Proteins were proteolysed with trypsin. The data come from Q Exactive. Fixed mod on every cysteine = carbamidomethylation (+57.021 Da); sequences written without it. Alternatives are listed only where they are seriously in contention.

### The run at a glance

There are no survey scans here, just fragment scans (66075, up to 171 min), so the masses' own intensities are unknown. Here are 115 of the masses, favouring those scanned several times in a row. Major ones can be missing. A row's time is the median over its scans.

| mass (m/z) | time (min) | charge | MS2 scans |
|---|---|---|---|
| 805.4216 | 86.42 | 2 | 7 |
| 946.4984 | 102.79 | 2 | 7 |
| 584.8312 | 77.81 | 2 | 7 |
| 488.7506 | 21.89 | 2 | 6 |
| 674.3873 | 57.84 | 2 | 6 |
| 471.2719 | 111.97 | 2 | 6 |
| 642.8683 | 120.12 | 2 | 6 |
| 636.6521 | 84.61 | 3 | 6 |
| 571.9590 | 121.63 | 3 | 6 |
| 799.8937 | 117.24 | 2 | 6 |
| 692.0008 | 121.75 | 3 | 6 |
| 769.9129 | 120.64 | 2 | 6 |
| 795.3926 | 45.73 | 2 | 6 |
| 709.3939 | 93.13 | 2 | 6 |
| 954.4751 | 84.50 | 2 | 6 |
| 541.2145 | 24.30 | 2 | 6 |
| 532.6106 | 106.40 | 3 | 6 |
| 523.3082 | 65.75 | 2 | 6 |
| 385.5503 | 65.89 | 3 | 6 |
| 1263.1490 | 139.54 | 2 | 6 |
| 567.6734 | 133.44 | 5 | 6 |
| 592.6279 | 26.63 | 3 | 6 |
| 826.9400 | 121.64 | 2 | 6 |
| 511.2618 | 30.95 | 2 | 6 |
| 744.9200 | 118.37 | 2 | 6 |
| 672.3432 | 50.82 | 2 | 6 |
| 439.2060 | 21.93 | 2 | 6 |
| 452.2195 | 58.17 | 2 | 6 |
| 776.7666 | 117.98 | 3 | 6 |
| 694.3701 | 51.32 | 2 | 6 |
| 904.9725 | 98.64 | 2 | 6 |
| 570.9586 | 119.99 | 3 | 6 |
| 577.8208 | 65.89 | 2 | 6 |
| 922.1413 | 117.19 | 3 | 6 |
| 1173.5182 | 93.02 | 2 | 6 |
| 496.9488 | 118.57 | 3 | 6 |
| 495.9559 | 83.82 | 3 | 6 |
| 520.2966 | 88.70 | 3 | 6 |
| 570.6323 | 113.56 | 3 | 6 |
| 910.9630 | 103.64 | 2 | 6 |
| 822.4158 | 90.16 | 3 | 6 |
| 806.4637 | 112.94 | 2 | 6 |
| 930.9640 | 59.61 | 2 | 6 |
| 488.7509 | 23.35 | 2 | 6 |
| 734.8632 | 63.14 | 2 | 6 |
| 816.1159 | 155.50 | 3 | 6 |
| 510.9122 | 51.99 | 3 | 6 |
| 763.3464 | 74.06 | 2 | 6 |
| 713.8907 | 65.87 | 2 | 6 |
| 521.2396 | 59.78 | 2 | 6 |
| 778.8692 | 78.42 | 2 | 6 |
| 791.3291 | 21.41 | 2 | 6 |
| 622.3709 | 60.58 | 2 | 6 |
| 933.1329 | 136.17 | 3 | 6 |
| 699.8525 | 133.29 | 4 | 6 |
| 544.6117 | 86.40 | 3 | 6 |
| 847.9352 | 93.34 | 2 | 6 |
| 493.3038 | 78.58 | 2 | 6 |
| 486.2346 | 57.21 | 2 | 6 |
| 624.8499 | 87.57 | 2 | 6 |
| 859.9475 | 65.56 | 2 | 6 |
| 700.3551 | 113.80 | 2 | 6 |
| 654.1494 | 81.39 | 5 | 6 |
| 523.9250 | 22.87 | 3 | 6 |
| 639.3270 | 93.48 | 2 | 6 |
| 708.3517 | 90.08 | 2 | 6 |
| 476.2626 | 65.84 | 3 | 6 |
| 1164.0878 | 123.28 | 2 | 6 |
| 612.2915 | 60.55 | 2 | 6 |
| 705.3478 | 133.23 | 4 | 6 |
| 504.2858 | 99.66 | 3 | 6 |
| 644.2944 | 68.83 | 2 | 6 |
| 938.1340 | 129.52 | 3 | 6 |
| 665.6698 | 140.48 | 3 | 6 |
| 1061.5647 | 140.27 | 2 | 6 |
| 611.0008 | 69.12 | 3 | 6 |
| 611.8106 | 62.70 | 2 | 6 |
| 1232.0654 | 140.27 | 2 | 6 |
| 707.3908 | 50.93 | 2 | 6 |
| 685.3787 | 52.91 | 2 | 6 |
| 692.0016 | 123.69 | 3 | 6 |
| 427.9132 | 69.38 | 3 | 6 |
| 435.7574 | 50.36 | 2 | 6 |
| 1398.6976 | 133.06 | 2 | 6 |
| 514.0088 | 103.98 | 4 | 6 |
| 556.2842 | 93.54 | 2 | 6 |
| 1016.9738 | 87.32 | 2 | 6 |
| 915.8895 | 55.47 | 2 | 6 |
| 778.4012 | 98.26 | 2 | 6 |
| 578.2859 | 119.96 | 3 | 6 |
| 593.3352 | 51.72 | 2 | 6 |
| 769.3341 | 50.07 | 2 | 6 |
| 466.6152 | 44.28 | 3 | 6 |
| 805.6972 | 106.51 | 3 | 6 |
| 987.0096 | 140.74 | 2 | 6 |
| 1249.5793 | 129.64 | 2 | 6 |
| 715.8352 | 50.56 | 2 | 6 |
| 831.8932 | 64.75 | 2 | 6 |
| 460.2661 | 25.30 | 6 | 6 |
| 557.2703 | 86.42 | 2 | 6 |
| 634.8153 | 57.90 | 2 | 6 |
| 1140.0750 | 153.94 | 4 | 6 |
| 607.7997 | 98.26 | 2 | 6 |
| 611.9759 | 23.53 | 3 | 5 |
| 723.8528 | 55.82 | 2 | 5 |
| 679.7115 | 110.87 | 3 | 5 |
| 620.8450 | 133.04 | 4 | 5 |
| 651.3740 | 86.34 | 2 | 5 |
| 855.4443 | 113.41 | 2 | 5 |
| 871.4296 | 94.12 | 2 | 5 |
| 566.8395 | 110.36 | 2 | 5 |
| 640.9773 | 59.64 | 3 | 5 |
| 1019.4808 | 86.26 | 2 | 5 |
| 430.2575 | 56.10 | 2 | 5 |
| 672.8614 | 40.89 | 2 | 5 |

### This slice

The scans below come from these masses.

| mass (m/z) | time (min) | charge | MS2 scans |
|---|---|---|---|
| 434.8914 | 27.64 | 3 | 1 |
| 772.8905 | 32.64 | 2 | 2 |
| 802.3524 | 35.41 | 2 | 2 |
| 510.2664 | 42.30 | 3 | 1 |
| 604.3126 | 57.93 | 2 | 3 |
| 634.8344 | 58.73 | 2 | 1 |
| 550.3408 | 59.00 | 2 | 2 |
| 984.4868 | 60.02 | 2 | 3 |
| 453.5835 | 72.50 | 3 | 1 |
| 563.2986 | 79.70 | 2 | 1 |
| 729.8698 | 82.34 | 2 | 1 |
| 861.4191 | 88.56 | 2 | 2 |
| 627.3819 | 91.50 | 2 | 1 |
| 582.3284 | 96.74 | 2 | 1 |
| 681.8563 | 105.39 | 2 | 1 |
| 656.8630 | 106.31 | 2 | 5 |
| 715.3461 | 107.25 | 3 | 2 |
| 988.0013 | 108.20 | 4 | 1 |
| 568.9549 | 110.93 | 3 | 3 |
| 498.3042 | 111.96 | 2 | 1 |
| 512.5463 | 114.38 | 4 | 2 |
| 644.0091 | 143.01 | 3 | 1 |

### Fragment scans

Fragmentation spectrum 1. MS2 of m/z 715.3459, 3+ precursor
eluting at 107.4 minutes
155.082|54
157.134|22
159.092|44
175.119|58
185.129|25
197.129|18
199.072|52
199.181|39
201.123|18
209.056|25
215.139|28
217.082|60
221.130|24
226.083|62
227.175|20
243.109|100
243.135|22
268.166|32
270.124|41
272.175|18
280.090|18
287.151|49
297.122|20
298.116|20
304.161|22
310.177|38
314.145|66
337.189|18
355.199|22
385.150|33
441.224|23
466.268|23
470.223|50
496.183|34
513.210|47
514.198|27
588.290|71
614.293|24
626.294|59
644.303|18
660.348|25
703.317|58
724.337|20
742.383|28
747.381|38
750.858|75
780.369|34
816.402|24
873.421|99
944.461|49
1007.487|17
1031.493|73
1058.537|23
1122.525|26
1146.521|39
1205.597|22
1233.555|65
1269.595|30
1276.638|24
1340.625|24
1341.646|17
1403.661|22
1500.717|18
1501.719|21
Best candidate: QW[Oxidation]AEIPGLSDSAGLDFHER
Assignment confidence: 0.65
Next best: none
Assigned peaks: internal PG 155.082, imm. W 159.092, y1 175.119, internal LS 201.123, internal EI-CO 215.139, internal EI 243.135, internal IPG 268.166, y2 304.161, internal PGLS 355.199, b3-NH3 385.150, y3 441.224, internal PGLSD 470.223, b4-H2O 513.210, b4-NH3 514.198, y4 588.290, b5-H2O 626.294, b5 644.303, y5 703.317, b6-NH3 724.337, y14²⁺ 750.858, b7-H2O 780.369, y6 816.402, y7 873.421, y8 944.461, y9 1031.493, y10 1146.521, y11 1233.555, y13 1403.661, y14 1500.717, y14 13C 1501.719

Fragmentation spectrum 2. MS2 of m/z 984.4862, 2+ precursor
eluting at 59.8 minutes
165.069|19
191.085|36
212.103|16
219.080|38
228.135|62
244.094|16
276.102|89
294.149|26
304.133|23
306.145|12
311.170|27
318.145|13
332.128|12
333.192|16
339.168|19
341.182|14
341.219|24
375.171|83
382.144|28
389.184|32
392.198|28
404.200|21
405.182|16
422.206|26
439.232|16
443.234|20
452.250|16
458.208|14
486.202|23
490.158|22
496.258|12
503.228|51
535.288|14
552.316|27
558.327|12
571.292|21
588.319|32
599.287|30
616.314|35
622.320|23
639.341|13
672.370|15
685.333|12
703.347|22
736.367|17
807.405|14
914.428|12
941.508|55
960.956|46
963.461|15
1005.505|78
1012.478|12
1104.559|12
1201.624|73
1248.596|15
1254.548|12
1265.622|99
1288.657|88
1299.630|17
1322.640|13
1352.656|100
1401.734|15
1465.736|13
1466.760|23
Best candidate: AGVM[Oxidation]QISPYPTSNTVQMK
Assignment confidence: 0.90
Next best: none
Assigned peaks: b3 228.135, internal GVM[Oxidation] 304.133, b4-CH4SO 311.170, b4 375.171, y3-NH3 389.184, b5-CH4SO 439.232, b5-NH3 486.202, b5 503.228, b6-CH4SO 552.316, y5-H2O 588.319, b6-NH3 599.287, b6 616.314, b7-H2O 685.333, b7 703.347, y7 807.405, b9 963.461, y9 1005.505, b12 1248.596, y11 1265.622, y12 1352.656, y13 1465.736

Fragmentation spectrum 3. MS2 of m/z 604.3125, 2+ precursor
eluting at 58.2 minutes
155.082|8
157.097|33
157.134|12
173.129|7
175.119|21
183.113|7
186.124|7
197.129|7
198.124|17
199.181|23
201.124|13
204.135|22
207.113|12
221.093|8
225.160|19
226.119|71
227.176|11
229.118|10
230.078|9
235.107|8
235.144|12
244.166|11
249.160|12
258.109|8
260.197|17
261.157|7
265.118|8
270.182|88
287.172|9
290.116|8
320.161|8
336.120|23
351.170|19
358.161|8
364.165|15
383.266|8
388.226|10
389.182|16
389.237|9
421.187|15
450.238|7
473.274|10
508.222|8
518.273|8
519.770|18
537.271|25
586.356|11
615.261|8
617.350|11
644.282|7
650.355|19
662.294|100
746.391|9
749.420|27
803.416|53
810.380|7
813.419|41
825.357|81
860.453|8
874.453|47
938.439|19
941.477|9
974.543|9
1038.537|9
Best candidate: GVLLYGPSGCGK
Assignment confidence: 0.99
Next best: none
Assigned peaks: b2 157.097, y2-H2O 186.124, y2 204.135, b3 270.182, y3 364.165, b4 383.266, y4 421.187, y5 508.222, y7-H2O 644.282, y7 662.294, y8 825.357, y9 938.439

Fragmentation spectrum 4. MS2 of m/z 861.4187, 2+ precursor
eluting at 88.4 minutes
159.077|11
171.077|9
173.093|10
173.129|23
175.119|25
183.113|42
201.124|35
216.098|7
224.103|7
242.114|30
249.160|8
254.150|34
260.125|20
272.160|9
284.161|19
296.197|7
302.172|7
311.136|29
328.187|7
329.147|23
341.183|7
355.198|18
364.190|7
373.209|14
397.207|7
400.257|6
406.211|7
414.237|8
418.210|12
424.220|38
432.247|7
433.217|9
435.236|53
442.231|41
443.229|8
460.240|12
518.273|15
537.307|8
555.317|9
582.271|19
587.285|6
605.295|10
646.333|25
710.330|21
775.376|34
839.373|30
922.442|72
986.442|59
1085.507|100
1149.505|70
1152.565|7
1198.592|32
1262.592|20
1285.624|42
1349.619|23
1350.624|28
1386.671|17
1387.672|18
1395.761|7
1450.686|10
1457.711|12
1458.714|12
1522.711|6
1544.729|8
Best candidate: no peptide assigned

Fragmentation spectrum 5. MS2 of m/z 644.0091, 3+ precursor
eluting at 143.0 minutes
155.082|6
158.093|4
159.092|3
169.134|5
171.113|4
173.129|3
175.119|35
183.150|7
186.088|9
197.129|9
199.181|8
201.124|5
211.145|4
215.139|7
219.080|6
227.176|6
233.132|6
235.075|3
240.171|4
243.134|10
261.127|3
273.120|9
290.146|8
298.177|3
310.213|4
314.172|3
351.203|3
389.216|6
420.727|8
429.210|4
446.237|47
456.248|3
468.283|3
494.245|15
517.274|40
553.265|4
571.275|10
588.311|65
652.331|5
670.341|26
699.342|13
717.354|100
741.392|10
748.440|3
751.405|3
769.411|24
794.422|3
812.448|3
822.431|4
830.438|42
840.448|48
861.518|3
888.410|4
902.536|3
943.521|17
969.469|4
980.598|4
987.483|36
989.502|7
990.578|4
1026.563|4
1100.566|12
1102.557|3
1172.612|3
Best candidate: VPISASDVAM[Oxidation]LLEAAGVDR
Assignment confidence: 0.98
Next best: none
Assigned peaks: y1-NH3 158.093, a2 169.134, internal VA 171.113, internal IS-CO 173.129, y1 175.119, internal PI-CO 183.150, b2 197.129, internal LL-CO 199.181, internal IS 201.124, internal PI 211.145, internal LE-CO 215.139, internal AM[Oxidation] 219.080, internal LL 227.176, internal M[Oxidation]L-CO 233.132, internal LE 243.134, internal M[Oxidation]L 261.127, y2-NH3 273.120, y2 290.146, internal PIS 298.177, b3 310.213, internal LEA 314.172, y3 389.216, y4-NH3 429.210, y4 446.237, internal PISAS 456.248, b5 468.283, y5 517.274, internal PISASD 571.275, y6 588.311, b7-H2O 652.331, b7 670.341, y7-H2O 699.342, y7 717.354, b8-H2O 751.405, b8 769.411, a9 812.448, b9-H2O 822.431, y8 830.438, b9 840.448, y9 943.521, b10-H2O 969.469, b10 987.483, y10-CH4SO 1026.563, b11 1100.566

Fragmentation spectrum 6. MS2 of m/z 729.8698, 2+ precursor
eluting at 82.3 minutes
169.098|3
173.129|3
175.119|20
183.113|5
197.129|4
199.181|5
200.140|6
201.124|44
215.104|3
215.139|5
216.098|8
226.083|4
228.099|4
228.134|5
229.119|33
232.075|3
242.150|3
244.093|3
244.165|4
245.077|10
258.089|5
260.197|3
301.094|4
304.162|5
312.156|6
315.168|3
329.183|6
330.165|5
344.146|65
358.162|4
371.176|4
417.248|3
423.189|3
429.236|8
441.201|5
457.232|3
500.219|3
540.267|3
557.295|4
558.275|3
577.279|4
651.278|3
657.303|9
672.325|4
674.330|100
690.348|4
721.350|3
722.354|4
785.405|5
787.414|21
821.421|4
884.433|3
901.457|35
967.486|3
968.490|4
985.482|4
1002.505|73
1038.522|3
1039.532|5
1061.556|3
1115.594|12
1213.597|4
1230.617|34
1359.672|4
Best candidate: VEDITNLPCIER
Assignment confidence: 0.99
Next best: none
Assigned peaks: y1 175.119, internal IT-H2O 197.129, internal NL-CO 200.140, a2 201.124, internal IT 215.139, internal TN 216.098, internal NL 228.134, b2 229.119, internal ED 245.077, internal PC 258.089, y2 304.162, internal DIT-H2O 312.156, internal ITN 329.183, internal DIT 330.165, b3 344.146, internal EDI 358.162, internal LPC 371.176, y3 417.248, a4 429.236, b4 457.232, internal PCIE 500.219, b5-H2O 540.267, b5 558.275, y4 577.279, y5-NH3 657.303, b6 672.325, y5 674.330, p-NH3²⁺ 721.350, b7 785.405, y6 787.414, y7-NH3 884.433, y7 901.457, y8-NH3 985.482, y8 1002.505, y9 1115.594, y10-NH3 1213.597, y10 1230.617, y11 1359.672

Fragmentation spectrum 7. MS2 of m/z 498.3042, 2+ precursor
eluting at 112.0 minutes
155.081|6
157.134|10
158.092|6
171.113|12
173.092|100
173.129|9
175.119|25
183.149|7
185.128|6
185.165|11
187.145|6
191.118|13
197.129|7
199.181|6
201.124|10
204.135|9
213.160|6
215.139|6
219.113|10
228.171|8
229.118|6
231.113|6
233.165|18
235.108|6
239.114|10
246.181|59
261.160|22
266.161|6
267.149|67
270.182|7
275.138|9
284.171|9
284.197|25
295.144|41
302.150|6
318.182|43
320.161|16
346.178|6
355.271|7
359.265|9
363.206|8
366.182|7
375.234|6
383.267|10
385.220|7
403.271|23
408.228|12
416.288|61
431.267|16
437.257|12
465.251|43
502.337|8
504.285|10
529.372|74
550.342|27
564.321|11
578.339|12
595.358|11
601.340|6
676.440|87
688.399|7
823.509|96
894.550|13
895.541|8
Best candidate: TAFFLGIVK
Assignment confidence: 0.99
Next best: none
Assigned peaks: b2-H2O 155.081, internal LG 171.113, b2 173.092, internal IV-CO 185.165, internal AF-CO 191.118, internal IV 213.160, internal AF 219.113, y2-H2O 228.171, internal FL-CO 233.165, y2 246.181, internal FL 261.160, internal FF-CO 267.149, internal GIV 270.182, internal LGI 284.197, internal FF 295.144, b3-H2O 302.150, internal FLG 318.182, b3 320.161, y3 359.265, internal AFF 366.182, internal LGIV 383.267, internal FFL 408.228, y4 416.288, internal FLGI 431.267, internal FFLG 465.251, y5 529.372, y6 676.440, y7 823.509, y8 894.550

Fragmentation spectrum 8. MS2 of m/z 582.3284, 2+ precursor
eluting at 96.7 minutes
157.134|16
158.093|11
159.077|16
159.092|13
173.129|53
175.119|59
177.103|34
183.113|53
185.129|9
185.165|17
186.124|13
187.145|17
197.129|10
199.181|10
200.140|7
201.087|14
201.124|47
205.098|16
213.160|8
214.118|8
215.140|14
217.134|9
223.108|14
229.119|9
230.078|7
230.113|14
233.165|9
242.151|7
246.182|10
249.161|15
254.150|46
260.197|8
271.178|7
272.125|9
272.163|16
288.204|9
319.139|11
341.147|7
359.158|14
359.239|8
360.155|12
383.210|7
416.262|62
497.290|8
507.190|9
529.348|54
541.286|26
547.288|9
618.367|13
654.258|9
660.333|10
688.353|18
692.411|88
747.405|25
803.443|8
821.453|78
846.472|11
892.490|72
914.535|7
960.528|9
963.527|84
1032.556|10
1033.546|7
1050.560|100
Best candidate: ISAAEYLGALR
Assignment confidence: 0.99
Next best: none
Assigned peaks: internal AL-CO 157.134, y1-NH3 158.093, internal SA 159.077, a2 173.129, y1 175.119, b2-H2O 183.113, internal AL 185.129, internal AE 201.087, b2 201.124, internal SAA 230.113, internal LGA 242.151, b3-H2O 254.150, y2-NH3 271.178, internal AAE 272.125, b3 272.163, y2 288.204, internal SAAE 359.158, y3 359.239, y4 416.262, y5 529.348, y6 692.411, y7-H2O 803.443, y7 821.453, y8 892.490, y9 963.527, y10-H2O 1032.556, y10 1050.560

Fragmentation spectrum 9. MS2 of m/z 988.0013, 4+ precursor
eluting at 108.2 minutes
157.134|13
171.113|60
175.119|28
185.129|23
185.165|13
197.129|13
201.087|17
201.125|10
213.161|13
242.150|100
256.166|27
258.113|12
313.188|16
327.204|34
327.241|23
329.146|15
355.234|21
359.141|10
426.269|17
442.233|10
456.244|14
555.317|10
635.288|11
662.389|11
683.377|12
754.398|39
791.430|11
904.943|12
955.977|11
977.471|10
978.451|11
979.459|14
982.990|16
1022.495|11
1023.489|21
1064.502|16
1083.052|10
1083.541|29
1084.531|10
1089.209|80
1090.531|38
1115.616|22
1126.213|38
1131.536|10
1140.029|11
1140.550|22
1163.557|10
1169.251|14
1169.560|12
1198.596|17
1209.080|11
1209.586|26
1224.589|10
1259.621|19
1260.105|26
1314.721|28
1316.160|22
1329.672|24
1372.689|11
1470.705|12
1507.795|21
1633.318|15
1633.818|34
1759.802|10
Best candidate: unidentified

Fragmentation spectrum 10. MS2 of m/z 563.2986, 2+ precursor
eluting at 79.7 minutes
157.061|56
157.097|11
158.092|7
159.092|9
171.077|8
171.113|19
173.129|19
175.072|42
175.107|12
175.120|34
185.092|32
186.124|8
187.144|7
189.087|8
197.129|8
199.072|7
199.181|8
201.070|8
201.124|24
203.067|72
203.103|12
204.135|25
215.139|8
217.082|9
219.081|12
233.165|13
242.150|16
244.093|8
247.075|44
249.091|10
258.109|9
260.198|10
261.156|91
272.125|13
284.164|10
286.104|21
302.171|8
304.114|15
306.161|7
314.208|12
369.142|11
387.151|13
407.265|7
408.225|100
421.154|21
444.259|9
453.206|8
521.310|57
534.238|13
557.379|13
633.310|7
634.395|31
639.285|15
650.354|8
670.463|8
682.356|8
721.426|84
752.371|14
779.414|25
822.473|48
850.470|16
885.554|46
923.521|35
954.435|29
Best candidate: SDTTSLLFGGK
Assignment confidence: 0.99
Next best: none
Assigned peaks: internal TS-H2O 171.077, internal SL-CO 173.129, a2 175.072, internal TT-CO 175.107, internal TT-H2O 185.092, y2-H2O 186.124, internal TS 189.087, internal DT-H2O 199.072, internal SL 201.124, b2 203.067, internal TT 203.103, y2 204.135, internal DT 217.082, y3 261.156, internal TSL-H2O 284.164, b3-H2O 286.104, internal TSL 302.171, b3 304.114, internal SLL 314.208, b4-H2O 387.151, y4 408.225, y5 521.310, y6 634.395, y7 721.426, y8 822.473, y9 923.521

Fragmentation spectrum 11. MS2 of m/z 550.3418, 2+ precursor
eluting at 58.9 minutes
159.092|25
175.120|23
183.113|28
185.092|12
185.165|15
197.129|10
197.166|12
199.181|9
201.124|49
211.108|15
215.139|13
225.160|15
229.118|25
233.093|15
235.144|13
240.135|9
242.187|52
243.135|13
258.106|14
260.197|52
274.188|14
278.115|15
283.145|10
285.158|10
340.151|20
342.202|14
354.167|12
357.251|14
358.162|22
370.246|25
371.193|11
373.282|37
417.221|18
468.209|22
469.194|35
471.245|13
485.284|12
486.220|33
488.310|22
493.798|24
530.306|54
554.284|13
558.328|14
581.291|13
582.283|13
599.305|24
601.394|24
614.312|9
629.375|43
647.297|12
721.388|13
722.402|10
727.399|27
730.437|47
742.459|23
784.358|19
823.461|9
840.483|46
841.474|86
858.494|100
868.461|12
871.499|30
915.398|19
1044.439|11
Best candidate: IKQELDLLK
Assignment confidence: 0.99
Next best: none
Assigned peaks: b2-NH3 225.160, b2 242.187, y2 260.197, internal ELD-H2O 340.151, internal LDL 342.202, internal ELD 358.162, b3 370.246, internal QEL 371.193, y3 373.282, internal ELDL 471.245, y8-NH3²⁺ 485.284, internal QELD 486.220, y4 488.310, y8²⁺ 493.798, y5 601.394, b6 727.399, y6 730.437, b7-NH3 823.461, b7 840.483, y7-NH3 841.474, y7 858.494

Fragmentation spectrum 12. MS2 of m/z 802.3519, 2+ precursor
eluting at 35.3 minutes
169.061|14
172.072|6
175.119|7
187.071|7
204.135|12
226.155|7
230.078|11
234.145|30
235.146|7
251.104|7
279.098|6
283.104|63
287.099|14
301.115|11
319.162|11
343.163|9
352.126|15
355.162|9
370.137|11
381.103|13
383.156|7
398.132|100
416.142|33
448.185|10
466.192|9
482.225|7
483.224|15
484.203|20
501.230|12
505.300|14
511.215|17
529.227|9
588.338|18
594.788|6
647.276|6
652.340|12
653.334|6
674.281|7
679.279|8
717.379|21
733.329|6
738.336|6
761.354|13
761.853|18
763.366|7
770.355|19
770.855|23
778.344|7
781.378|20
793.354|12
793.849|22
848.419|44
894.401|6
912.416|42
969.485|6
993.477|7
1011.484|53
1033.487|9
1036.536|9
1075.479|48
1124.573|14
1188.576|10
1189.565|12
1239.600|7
Best candidate: EGNDLYMEM[Oxidation]KE[Methyl]SK
Assignment confidence: 0.50
Next best: EGNDLYMEM[Oxidation]K[Methyl]ESK (0.35)
Assigned peaks, assuming the first: b2-H2O 169.061, internal GN 172.072, b2 187.071, internal ND 230.078, y2 234.145, y2 13C 235.146, b3-H2O 283.104, internal GND 287.099, b3 301.115, internal NDL 343.163, b4-H2O 398.132, b4 416.142, a5 501.230, y4 505.300, b5-H2O 511.215, b5 529.227, y5-CH4SO 588.338, y9²⁺ 594.788, y5 652.340, b6-H2O 674.281, y6-CH4SO 717.379, y6-H2O 763.366, p-CH4SO²⁺ 770.355, p-CH4SO²⁺ 13C 770.855, y6 781.378, p-H2O²⁺ 793.354, p-NH3²⁺ 793.849, y7-CH4SO 848.419, y7-H2O 894.401, y7 912.416, y8-CH4SO 1011.484, y8 1075.479, y9-CH4SO 1124.573, y9 1188.576, y10-CH4SO 1239.600

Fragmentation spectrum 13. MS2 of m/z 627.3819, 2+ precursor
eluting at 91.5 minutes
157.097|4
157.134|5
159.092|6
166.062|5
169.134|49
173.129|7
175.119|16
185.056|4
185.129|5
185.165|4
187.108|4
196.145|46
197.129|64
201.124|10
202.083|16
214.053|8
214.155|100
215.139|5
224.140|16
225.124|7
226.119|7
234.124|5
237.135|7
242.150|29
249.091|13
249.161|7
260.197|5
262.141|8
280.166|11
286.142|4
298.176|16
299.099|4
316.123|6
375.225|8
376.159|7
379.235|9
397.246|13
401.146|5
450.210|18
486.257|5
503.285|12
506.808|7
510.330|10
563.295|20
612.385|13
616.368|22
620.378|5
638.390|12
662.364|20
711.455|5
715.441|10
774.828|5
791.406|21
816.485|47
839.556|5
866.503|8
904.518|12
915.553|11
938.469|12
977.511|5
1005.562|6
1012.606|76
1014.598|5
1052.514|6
Best candidate: QIPVTVLQLDK
Assignment confidence: 0.99
Next best: none
Assigned peaks: internal PV-CO 169.134, internal VT-CO 173.129, internal PV 197.129, internal VT 201.124, a2 214.155, b2-H2O 224.140, b2-NH3 225.124, b2 242.150, y2 262.141, internal PVT-H2O 280.166, internal PVT 298.176, y3 375.225, internal PVTV 397.246, y4-NH3 486.257, y4 503.285, y9²⁺ 506.808, internal PVTVL 510.330, y5 616.368, b6-H2O 620.378, b6 638.390, y6 715.441, y7 816.485, y8 915.553, y9 1012.606

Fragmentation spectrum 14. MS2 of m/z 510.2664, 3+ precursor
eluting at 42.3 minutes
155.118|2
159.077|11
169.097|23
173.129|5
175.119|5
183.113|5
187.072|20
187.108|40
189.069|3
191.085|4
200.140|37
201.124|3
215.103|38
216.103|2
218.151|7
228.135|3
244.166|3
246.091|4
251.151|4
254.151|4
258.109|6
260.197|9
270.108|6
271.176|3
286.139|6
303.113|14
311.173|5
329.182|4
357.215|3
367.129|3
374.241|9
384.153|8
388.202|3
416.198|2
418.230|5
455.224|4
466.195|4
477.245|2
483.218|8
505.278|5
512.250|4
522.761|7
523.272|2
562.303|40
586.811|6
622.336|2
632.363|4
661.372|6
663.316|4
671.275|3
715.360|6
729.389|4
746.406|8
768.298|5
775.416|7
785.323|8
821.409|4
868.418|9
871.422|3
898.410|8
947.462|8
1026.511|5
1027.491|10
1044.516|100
Best candidate: VDAAKPGDNVGMNIK
Assignment confidence: 0.99
Next best: none
Assigned peaks: internal DA-CO 159.077, internal DA 187.072, a2 187.108, internal GM 189.069, internal AK 200.140, b2 215.103, internal NI 228.135, internal MN 246.091, internal DAA 258.109, y2 260.197, internal PGD 270.108, internal AAK 271.176, b3 286.139, internal GMN 303.113, b7-H2O²⁺ 311.173, y3-NH3 357.215, y3 374.241, internal PGDN 384.153, internal GMNI 416.198, y14³⁺ 477.245, internal PGDNV 483.218, y4 505.278, y10²⁺ 522.761, y5 562.303, y11²⁺ 586.811, y6 661.372, y14²⁺ 715.360, y7 775.416, b9 868.418, y9 947.462, y10-H2O 1026.511, y10-NH3 1027.491, y10 1044.516

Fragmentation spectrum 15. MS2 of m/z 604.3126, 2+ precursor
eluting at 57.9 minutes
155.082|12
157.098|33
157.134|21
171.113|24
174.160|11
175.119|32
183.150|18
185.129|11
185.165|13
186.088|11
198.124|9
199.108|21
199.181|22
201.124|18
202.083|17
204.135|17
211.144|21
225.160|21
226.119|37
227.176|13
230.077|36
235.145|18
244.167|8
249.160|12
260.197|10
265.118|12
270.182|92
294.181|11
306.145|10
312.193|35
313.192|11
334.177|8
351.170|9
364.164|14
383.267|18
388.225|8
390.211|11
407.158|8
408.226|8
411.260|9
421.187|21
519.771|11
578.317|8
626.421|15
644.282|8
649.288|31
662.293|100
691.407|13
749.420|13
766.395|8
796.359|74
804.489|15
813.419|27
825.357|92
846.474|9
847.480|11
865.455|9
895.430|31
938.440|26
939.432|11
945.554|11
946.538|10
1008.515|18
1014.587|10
Same precursor as scan 3 and at about the same time. The peaks in common include scan 3's b3, b4, y2, y3, y4, y7, y8 and y9.
Best candidate: GVLLYGPSGCGK
Assignment confidence: 0.99
Next best: none
Assigned peaks: b2 157.098, y2 204.135, b3 270.182, internal LYG 334.177, y3 364.164, b4 383.267, y4 421.187, y7-H2O 644.282, y7 662.293, y8 825.357, y9 938.440

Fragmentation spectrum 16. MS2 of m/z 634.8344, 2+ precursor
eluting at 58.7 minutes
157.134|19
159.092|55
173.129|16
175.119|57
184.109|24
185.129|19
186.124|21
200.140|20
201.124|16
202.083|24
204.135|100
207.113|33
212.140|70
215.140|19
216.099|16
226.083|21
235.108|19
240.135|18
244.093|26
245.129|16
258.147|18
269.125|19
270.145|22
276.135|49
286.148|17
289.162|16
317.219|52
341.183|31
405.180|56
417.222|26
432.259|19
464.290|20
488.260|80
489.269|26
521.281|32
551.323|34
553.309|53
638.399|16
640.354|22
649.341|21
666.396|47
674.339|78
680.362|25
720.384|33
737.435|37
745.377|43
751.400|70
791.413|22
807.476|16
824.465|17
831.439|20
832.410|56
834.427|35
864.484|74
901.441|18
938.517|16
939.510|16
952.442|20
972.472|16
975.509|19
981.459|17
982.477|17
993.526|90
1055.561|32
Best candidate: M[Oxidation]KEIAESFLGK
Assignment confidence: 0.99
Next best: none
Assigned peaks: y2-H2O 186.124, y2 204.135, b2-CH4SO 212.140, b2 276.135, b5-H2O²⁺ 286.148, y3 317.219, b3-CH4SO 341.183, b3 405.180, y4 464.290, y9-H2O²⁺ 488.260, y5 551.323, y6 680.362, y7 751.400, y8 864.484, b8 952.442, y9-H2O 975.509, y9 993.526

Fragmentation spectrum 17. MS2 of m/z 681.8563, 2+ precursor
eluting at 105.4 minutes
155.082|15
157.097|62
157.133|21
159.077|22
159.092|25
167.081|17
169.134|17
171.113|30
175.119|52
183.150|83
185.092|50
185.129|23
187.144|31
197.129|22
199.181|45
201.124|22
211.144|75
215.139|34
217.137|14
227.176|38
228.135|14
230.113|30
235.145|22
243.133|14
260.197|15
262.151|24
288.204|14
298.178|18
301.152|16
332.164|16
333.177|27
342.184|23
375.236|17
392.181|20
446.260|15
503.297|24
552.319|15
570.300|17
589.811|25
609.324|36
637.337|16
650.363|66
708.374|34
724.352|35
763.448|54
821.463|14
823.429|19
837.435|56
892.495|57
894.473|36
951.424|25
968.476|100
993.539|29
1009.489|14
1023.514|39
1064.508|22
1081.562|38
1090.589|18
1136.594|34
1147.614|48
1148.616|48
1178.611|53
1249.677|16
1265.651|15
Best candidate: PSPLMIDYIADK
Assignment confidence: 0.99
Next best: none
Assigned peaks: a2 157.097, b2-H2O 167.081, b2 185.092, internal SPL 298.178, y3 333.177, internal PLM 342.184, internal IDY 392.181, y4 446.260, internal PLMID 570.300, y10²⁺ 589.811, y5 609.324, y6 724.352, y7 837.435, y8 968.476, y9 1081.562, y10 1178.611, y11 1265.651

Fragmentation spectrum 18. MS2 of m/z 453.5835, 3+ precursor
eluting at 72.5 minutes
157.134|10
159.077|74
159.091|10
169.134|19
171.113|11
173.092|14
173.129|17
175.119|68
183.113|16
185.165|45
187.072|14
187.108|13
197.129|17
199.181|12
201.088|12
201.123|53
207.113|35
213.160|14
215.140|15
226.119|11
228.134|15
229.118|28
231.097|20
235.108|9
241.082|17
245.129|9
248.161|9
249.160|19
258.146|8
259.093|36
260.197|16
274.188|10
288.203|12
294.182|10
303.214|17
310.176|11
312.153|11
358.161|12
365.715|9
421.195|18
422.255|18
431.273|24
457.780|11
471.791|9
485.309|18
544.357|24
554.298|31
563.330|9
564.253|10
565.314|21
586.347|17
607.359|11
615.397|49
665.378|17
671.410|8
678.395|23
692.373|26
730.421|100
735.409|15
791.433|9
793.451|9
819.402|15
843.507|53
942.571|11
Best candidate: SAEEVIDALQKR
Assignment confidence: 0.99
Next best: none
Assigned peaks: b2 159.077, y1 175.119, y2 303.214, internal EEV 358.161, y6²⁺ 365.715, y7²⁺ 422.255, y3 431.273, y8²⁺ 471.791, y4 544.357, y5 615.397, y6 730.421, y7 843.507, y8 942.571

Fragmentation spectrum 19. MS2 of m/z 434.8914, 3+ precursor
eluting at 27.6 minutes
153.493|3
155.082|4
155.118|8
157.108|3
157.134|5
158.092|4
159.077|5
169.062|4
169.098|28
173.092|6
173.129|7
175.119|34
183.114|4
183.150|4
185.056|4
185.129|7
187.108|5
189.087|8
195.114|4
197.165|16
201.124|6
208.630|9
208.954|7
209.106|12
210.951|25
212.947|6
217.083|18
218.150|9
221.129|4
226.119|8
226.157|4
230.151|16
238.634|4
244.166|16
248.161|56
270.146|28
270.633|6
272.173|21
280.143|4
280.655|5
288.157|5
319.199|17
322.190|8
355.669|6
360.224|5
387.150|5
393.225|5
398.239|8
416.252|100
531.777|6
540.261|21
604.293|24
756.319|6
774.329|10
Best candidate: LAHAM[Oxidation]M[Oxidation]SIPATK
Assignment confidence: 0.99
Next best: none
Assigned peaks: internal AT-H2O 155.082, a2 157.134, internal PA 169.098, internal AT 173.092, internal SI-CO 173.129, internal SI-H2O 183.114, b2 185.129, internal SI 201.124, y4²⁺ 208.630, y2-H2O 230.151, y2 248.161, internal PAT 270.146, b5²⁺ 270.633, internal AHA 280.143, y3 319.199, b3 322.190, b4 393.225, y4-H2O 398.239, y4 416.252, b5 540.261, b7-H2O 756.319, b7 774.329

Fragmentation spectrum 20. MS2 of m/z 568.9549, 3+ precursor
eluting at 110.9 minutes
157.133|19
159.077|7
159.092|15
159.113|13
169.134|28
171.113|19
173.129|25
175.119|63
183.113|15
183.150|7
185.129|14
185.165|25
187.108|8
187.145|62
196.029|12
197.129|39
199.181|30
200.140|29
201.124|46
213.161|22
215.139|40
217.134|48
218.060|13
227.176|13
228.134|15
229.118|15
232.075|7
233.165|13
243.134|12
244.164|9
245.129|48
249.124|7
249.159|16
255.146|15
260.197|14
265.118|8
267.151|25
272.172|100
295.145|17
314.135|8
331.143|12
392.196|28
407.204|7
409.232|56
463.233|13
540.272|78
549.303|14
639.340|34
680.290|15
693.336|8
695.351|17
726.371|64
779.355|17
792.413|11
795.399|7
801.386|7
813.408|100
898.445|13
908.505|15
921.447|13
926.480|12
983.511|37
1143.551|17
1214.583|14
Best candidate: VPFFACGLSSVMHPR
Assignment confidence: 0.99
Next best: none
Assigned peaks: internal SV-CO 159.113, a2 169.134, internal GL 171.113, internal LS-CO 173.129, y1 175.119, internal LS-H2O 183.113, internal SV 187.108, b2 197.129, internal LS 201.124, internal PF-CO 217.134, internal CG 218.060, internal AC 232.075, internal PF 245.129, y2-NH3 255.146, internal FF-CO 267.151, y2 272.172, internal FF 295.145, internal CGL 331.143, internal PFF 392.196, y7²⁺ 407.204, y3 409.232, internal PFFA 463.233, y4 540.272, y5 639.340, internal PFFACG 680.290, y6 726.371, b7 779.355, y7-H2O 795.399, y7 813.408, y8 926.480, y9 983.511, y10 1143.551, y11 1214.583

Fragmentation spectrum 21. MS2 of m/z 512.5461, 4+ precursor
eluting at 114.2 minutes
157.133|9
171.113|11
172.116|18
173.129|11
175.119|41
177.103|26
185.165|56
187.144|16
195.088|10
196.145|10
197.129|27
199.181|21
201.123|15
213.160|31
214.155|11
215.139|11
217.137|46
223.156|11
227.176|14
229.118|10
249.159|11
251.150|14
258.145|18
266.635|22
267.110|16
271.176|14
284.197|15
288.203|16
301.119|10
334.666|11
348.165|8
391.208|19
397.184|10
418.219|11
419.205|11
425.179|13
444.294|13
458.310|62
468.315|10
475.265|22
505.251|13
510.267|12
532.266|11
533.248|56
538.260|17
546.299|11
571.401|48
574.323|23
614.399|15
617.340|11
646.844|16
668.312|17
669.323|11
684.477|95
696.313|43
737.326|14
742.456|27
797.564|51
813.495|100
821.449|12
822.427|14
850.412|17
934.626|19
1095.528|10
Best candidate: QLGHNYIGTEHLLLGLIR
Assignment confidence: 0.90
Next best: none
Assigned peaks: y1 175.119, a2 214.155, b5-H2O²⁺ 266.635, a3 271.176, internal LLG 284.197, y2 288.203, b6-H2O²⁺ 348.165, b4-H2O 418.219, b4-NH3 419.205, internal GTEH 425.179, y4 458.310, b5-H2O 532.266, b5-NH3 533.248, y5 571.401, y6 684.477, b6-NH3 696.313, y7 797.564, y8 934.626, b10-H2O 1095.528

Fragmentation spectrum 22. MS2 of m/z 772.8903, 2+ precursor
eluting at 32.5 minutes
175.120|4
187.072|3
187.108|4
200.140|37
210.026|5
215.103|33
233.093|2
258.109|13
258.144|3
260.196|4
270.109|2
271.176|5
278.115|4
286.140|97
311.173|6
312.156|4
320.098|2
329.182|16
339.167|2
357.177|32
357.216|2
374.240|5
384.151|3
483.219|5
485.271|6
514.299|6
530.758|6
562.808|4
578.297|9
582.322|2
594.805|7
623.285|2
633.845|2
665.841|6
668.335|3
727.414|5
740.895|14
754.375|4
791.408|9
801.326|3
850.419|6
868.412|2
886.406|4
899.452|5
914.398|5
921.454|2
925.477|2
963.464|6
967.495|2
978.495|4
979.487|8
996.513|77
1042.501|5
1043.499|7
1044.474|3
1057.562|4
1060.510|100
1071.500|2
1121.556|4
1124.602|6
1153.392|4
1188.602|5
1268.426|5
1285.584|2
Against scan 14, the neutral mass is about 15.99 Da heavier. Shared peaks include scan 14's b2, b3, b9, y2 and y3. Moved by the same mass, divided by the ion's charge: that scan's y5 to 578.297, y7 to 791.408, y9 to 963.464, y10 to 1060.510, y10²⁺ to 530.758.
Best candidate: VDAAKPGDNVGM[Oxidation]NIK
Assignment confidence: 0.99
Next best: none
Assigned peaks: internal DA 187.072, a2 187.108, internal AK 200.140, b2 215.103, internal DAA 258.109, a3 258.144, y2 260.196, internal PGD 270.109, internal AAK 271.176, b3 286.140, b7-H2O²⁺ 311.173, a4 329.182, b4-H2O 339.167, b4 357.177, y3-NH3 357.216, y3 374.240, internal PGDN 384.151, internal PGDNV 483.219, b5 485.271, y5-CH4SO 514.299, y10²⁺ 530.758, y11-CH4SO²⁺ 562.808, y5 578.297, b6 582.322, y11²⁺ 594.805, y13-CH4SO²⁺ 633.845, y13²⁺ 665.841, y7-CH4SO 727.414, p-CH4SO²⁺ 740.895, b8 754.375, y7 791.408, b9 868.412, y9-CH4SO 899.452, y9 963.464, y10-CH4SO 996.513, y10-H2O 1042.501, y10 1060.510, y11-CH4SO 1124.602, y11 1188.602, b13 1285.584

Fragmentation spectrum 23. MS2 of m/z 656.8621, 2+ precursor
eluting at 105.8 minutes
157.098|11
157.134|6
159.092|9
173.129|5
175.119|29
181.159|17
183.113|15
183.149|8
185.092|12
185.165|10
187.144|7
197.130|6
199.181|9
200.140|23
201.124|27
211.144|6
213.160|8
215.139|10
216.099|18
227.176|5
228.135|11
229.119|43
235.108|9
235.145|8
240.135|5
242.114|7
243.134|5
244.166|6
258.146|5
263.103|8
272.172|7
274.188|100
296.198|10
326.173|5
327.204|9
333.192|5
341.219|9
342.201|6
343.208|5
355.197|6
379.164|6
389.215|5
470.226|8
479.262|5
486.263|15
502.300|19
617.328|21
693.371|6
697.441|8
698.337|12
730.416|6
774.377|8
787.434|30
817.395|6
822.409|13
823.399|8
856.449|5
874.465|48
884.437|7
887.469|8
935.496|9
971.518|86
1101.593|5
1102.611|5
Best candidate: LDLPSGIDIDVR
Assignment confidence: 0.99
Next best: none
Assigned peaks: internal PS-CO 157.098, y1 175.119, internal LP-CO 183.149, internal PS 185.092, a2 201.124, internal LP 211.144, b2 229.119, internal SGI-H2O 240.135, internal PSG 242.114, internal SGI 258.146, y2 274.188, internal DLP 326.173, b3 342.201, internal LPSG 355.197, y3 389.215, internal PSGID 470.226, y9²⁺ 486.263, y4 502.300, y5 617.328, y6 730.416, y7 787.434, y8-H2O 856.449, y8 874.465, y9 971.518

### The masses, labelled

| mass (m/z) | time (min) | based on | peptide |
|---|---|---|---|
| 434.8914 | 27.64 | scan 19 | LAHAM[Oxidation]M[Oxidation]SIPATK |
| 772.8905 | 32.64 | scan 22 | VDAAKPGDNVGM[Oxidation]NIK |
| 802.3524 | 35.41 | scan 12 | EGNDLYMEM[Oxidation]KE[Methyl]SK (site uncertain) |
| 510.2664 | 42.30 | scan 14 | VDAAKPGDNVGMNIK |
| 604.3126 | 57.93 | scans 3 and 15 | GVLLYGPSGCGK |
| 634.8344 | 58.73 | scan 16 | M[Oxidation]KEIAESFLGK |
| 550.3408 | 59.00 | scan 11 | IKQELDLLK |
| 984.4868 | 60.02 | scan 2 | AGVM[Oxidation]QISPYPTSNTVQMK |
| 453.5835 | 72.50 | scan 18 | SAEEVIDALQKR |
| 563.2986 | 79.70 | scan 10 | SDTTSLLFGGK |
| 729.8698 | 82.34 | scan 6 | VEDITNLPCIER |
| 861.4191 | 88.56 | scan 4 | unknown |
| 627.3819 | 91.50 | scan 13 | QIPVTVLQLDK |
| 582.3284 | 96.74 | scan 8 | ISAAEYLGALR |
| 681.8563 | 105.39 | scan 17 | PSPLMIDYIADK |
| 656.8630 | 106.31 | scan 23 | LDLPSGIDIDVR |
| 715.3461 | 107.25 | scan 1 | QW[Oxidation]AEIPGLSDSAGLDFHER (uncertain) |
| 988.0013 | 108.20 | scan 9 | unknown |
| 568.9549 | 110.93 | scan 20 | VPFFACGLSSVMHPR |
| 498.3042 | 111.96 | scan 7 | TAFFLGIVK |
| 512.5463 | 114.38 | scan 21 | QLGHNYIGTEHLLLGLIR |
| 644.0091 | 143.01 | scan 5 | VPISASDVAM[Oxidation]LLEAAGVDR |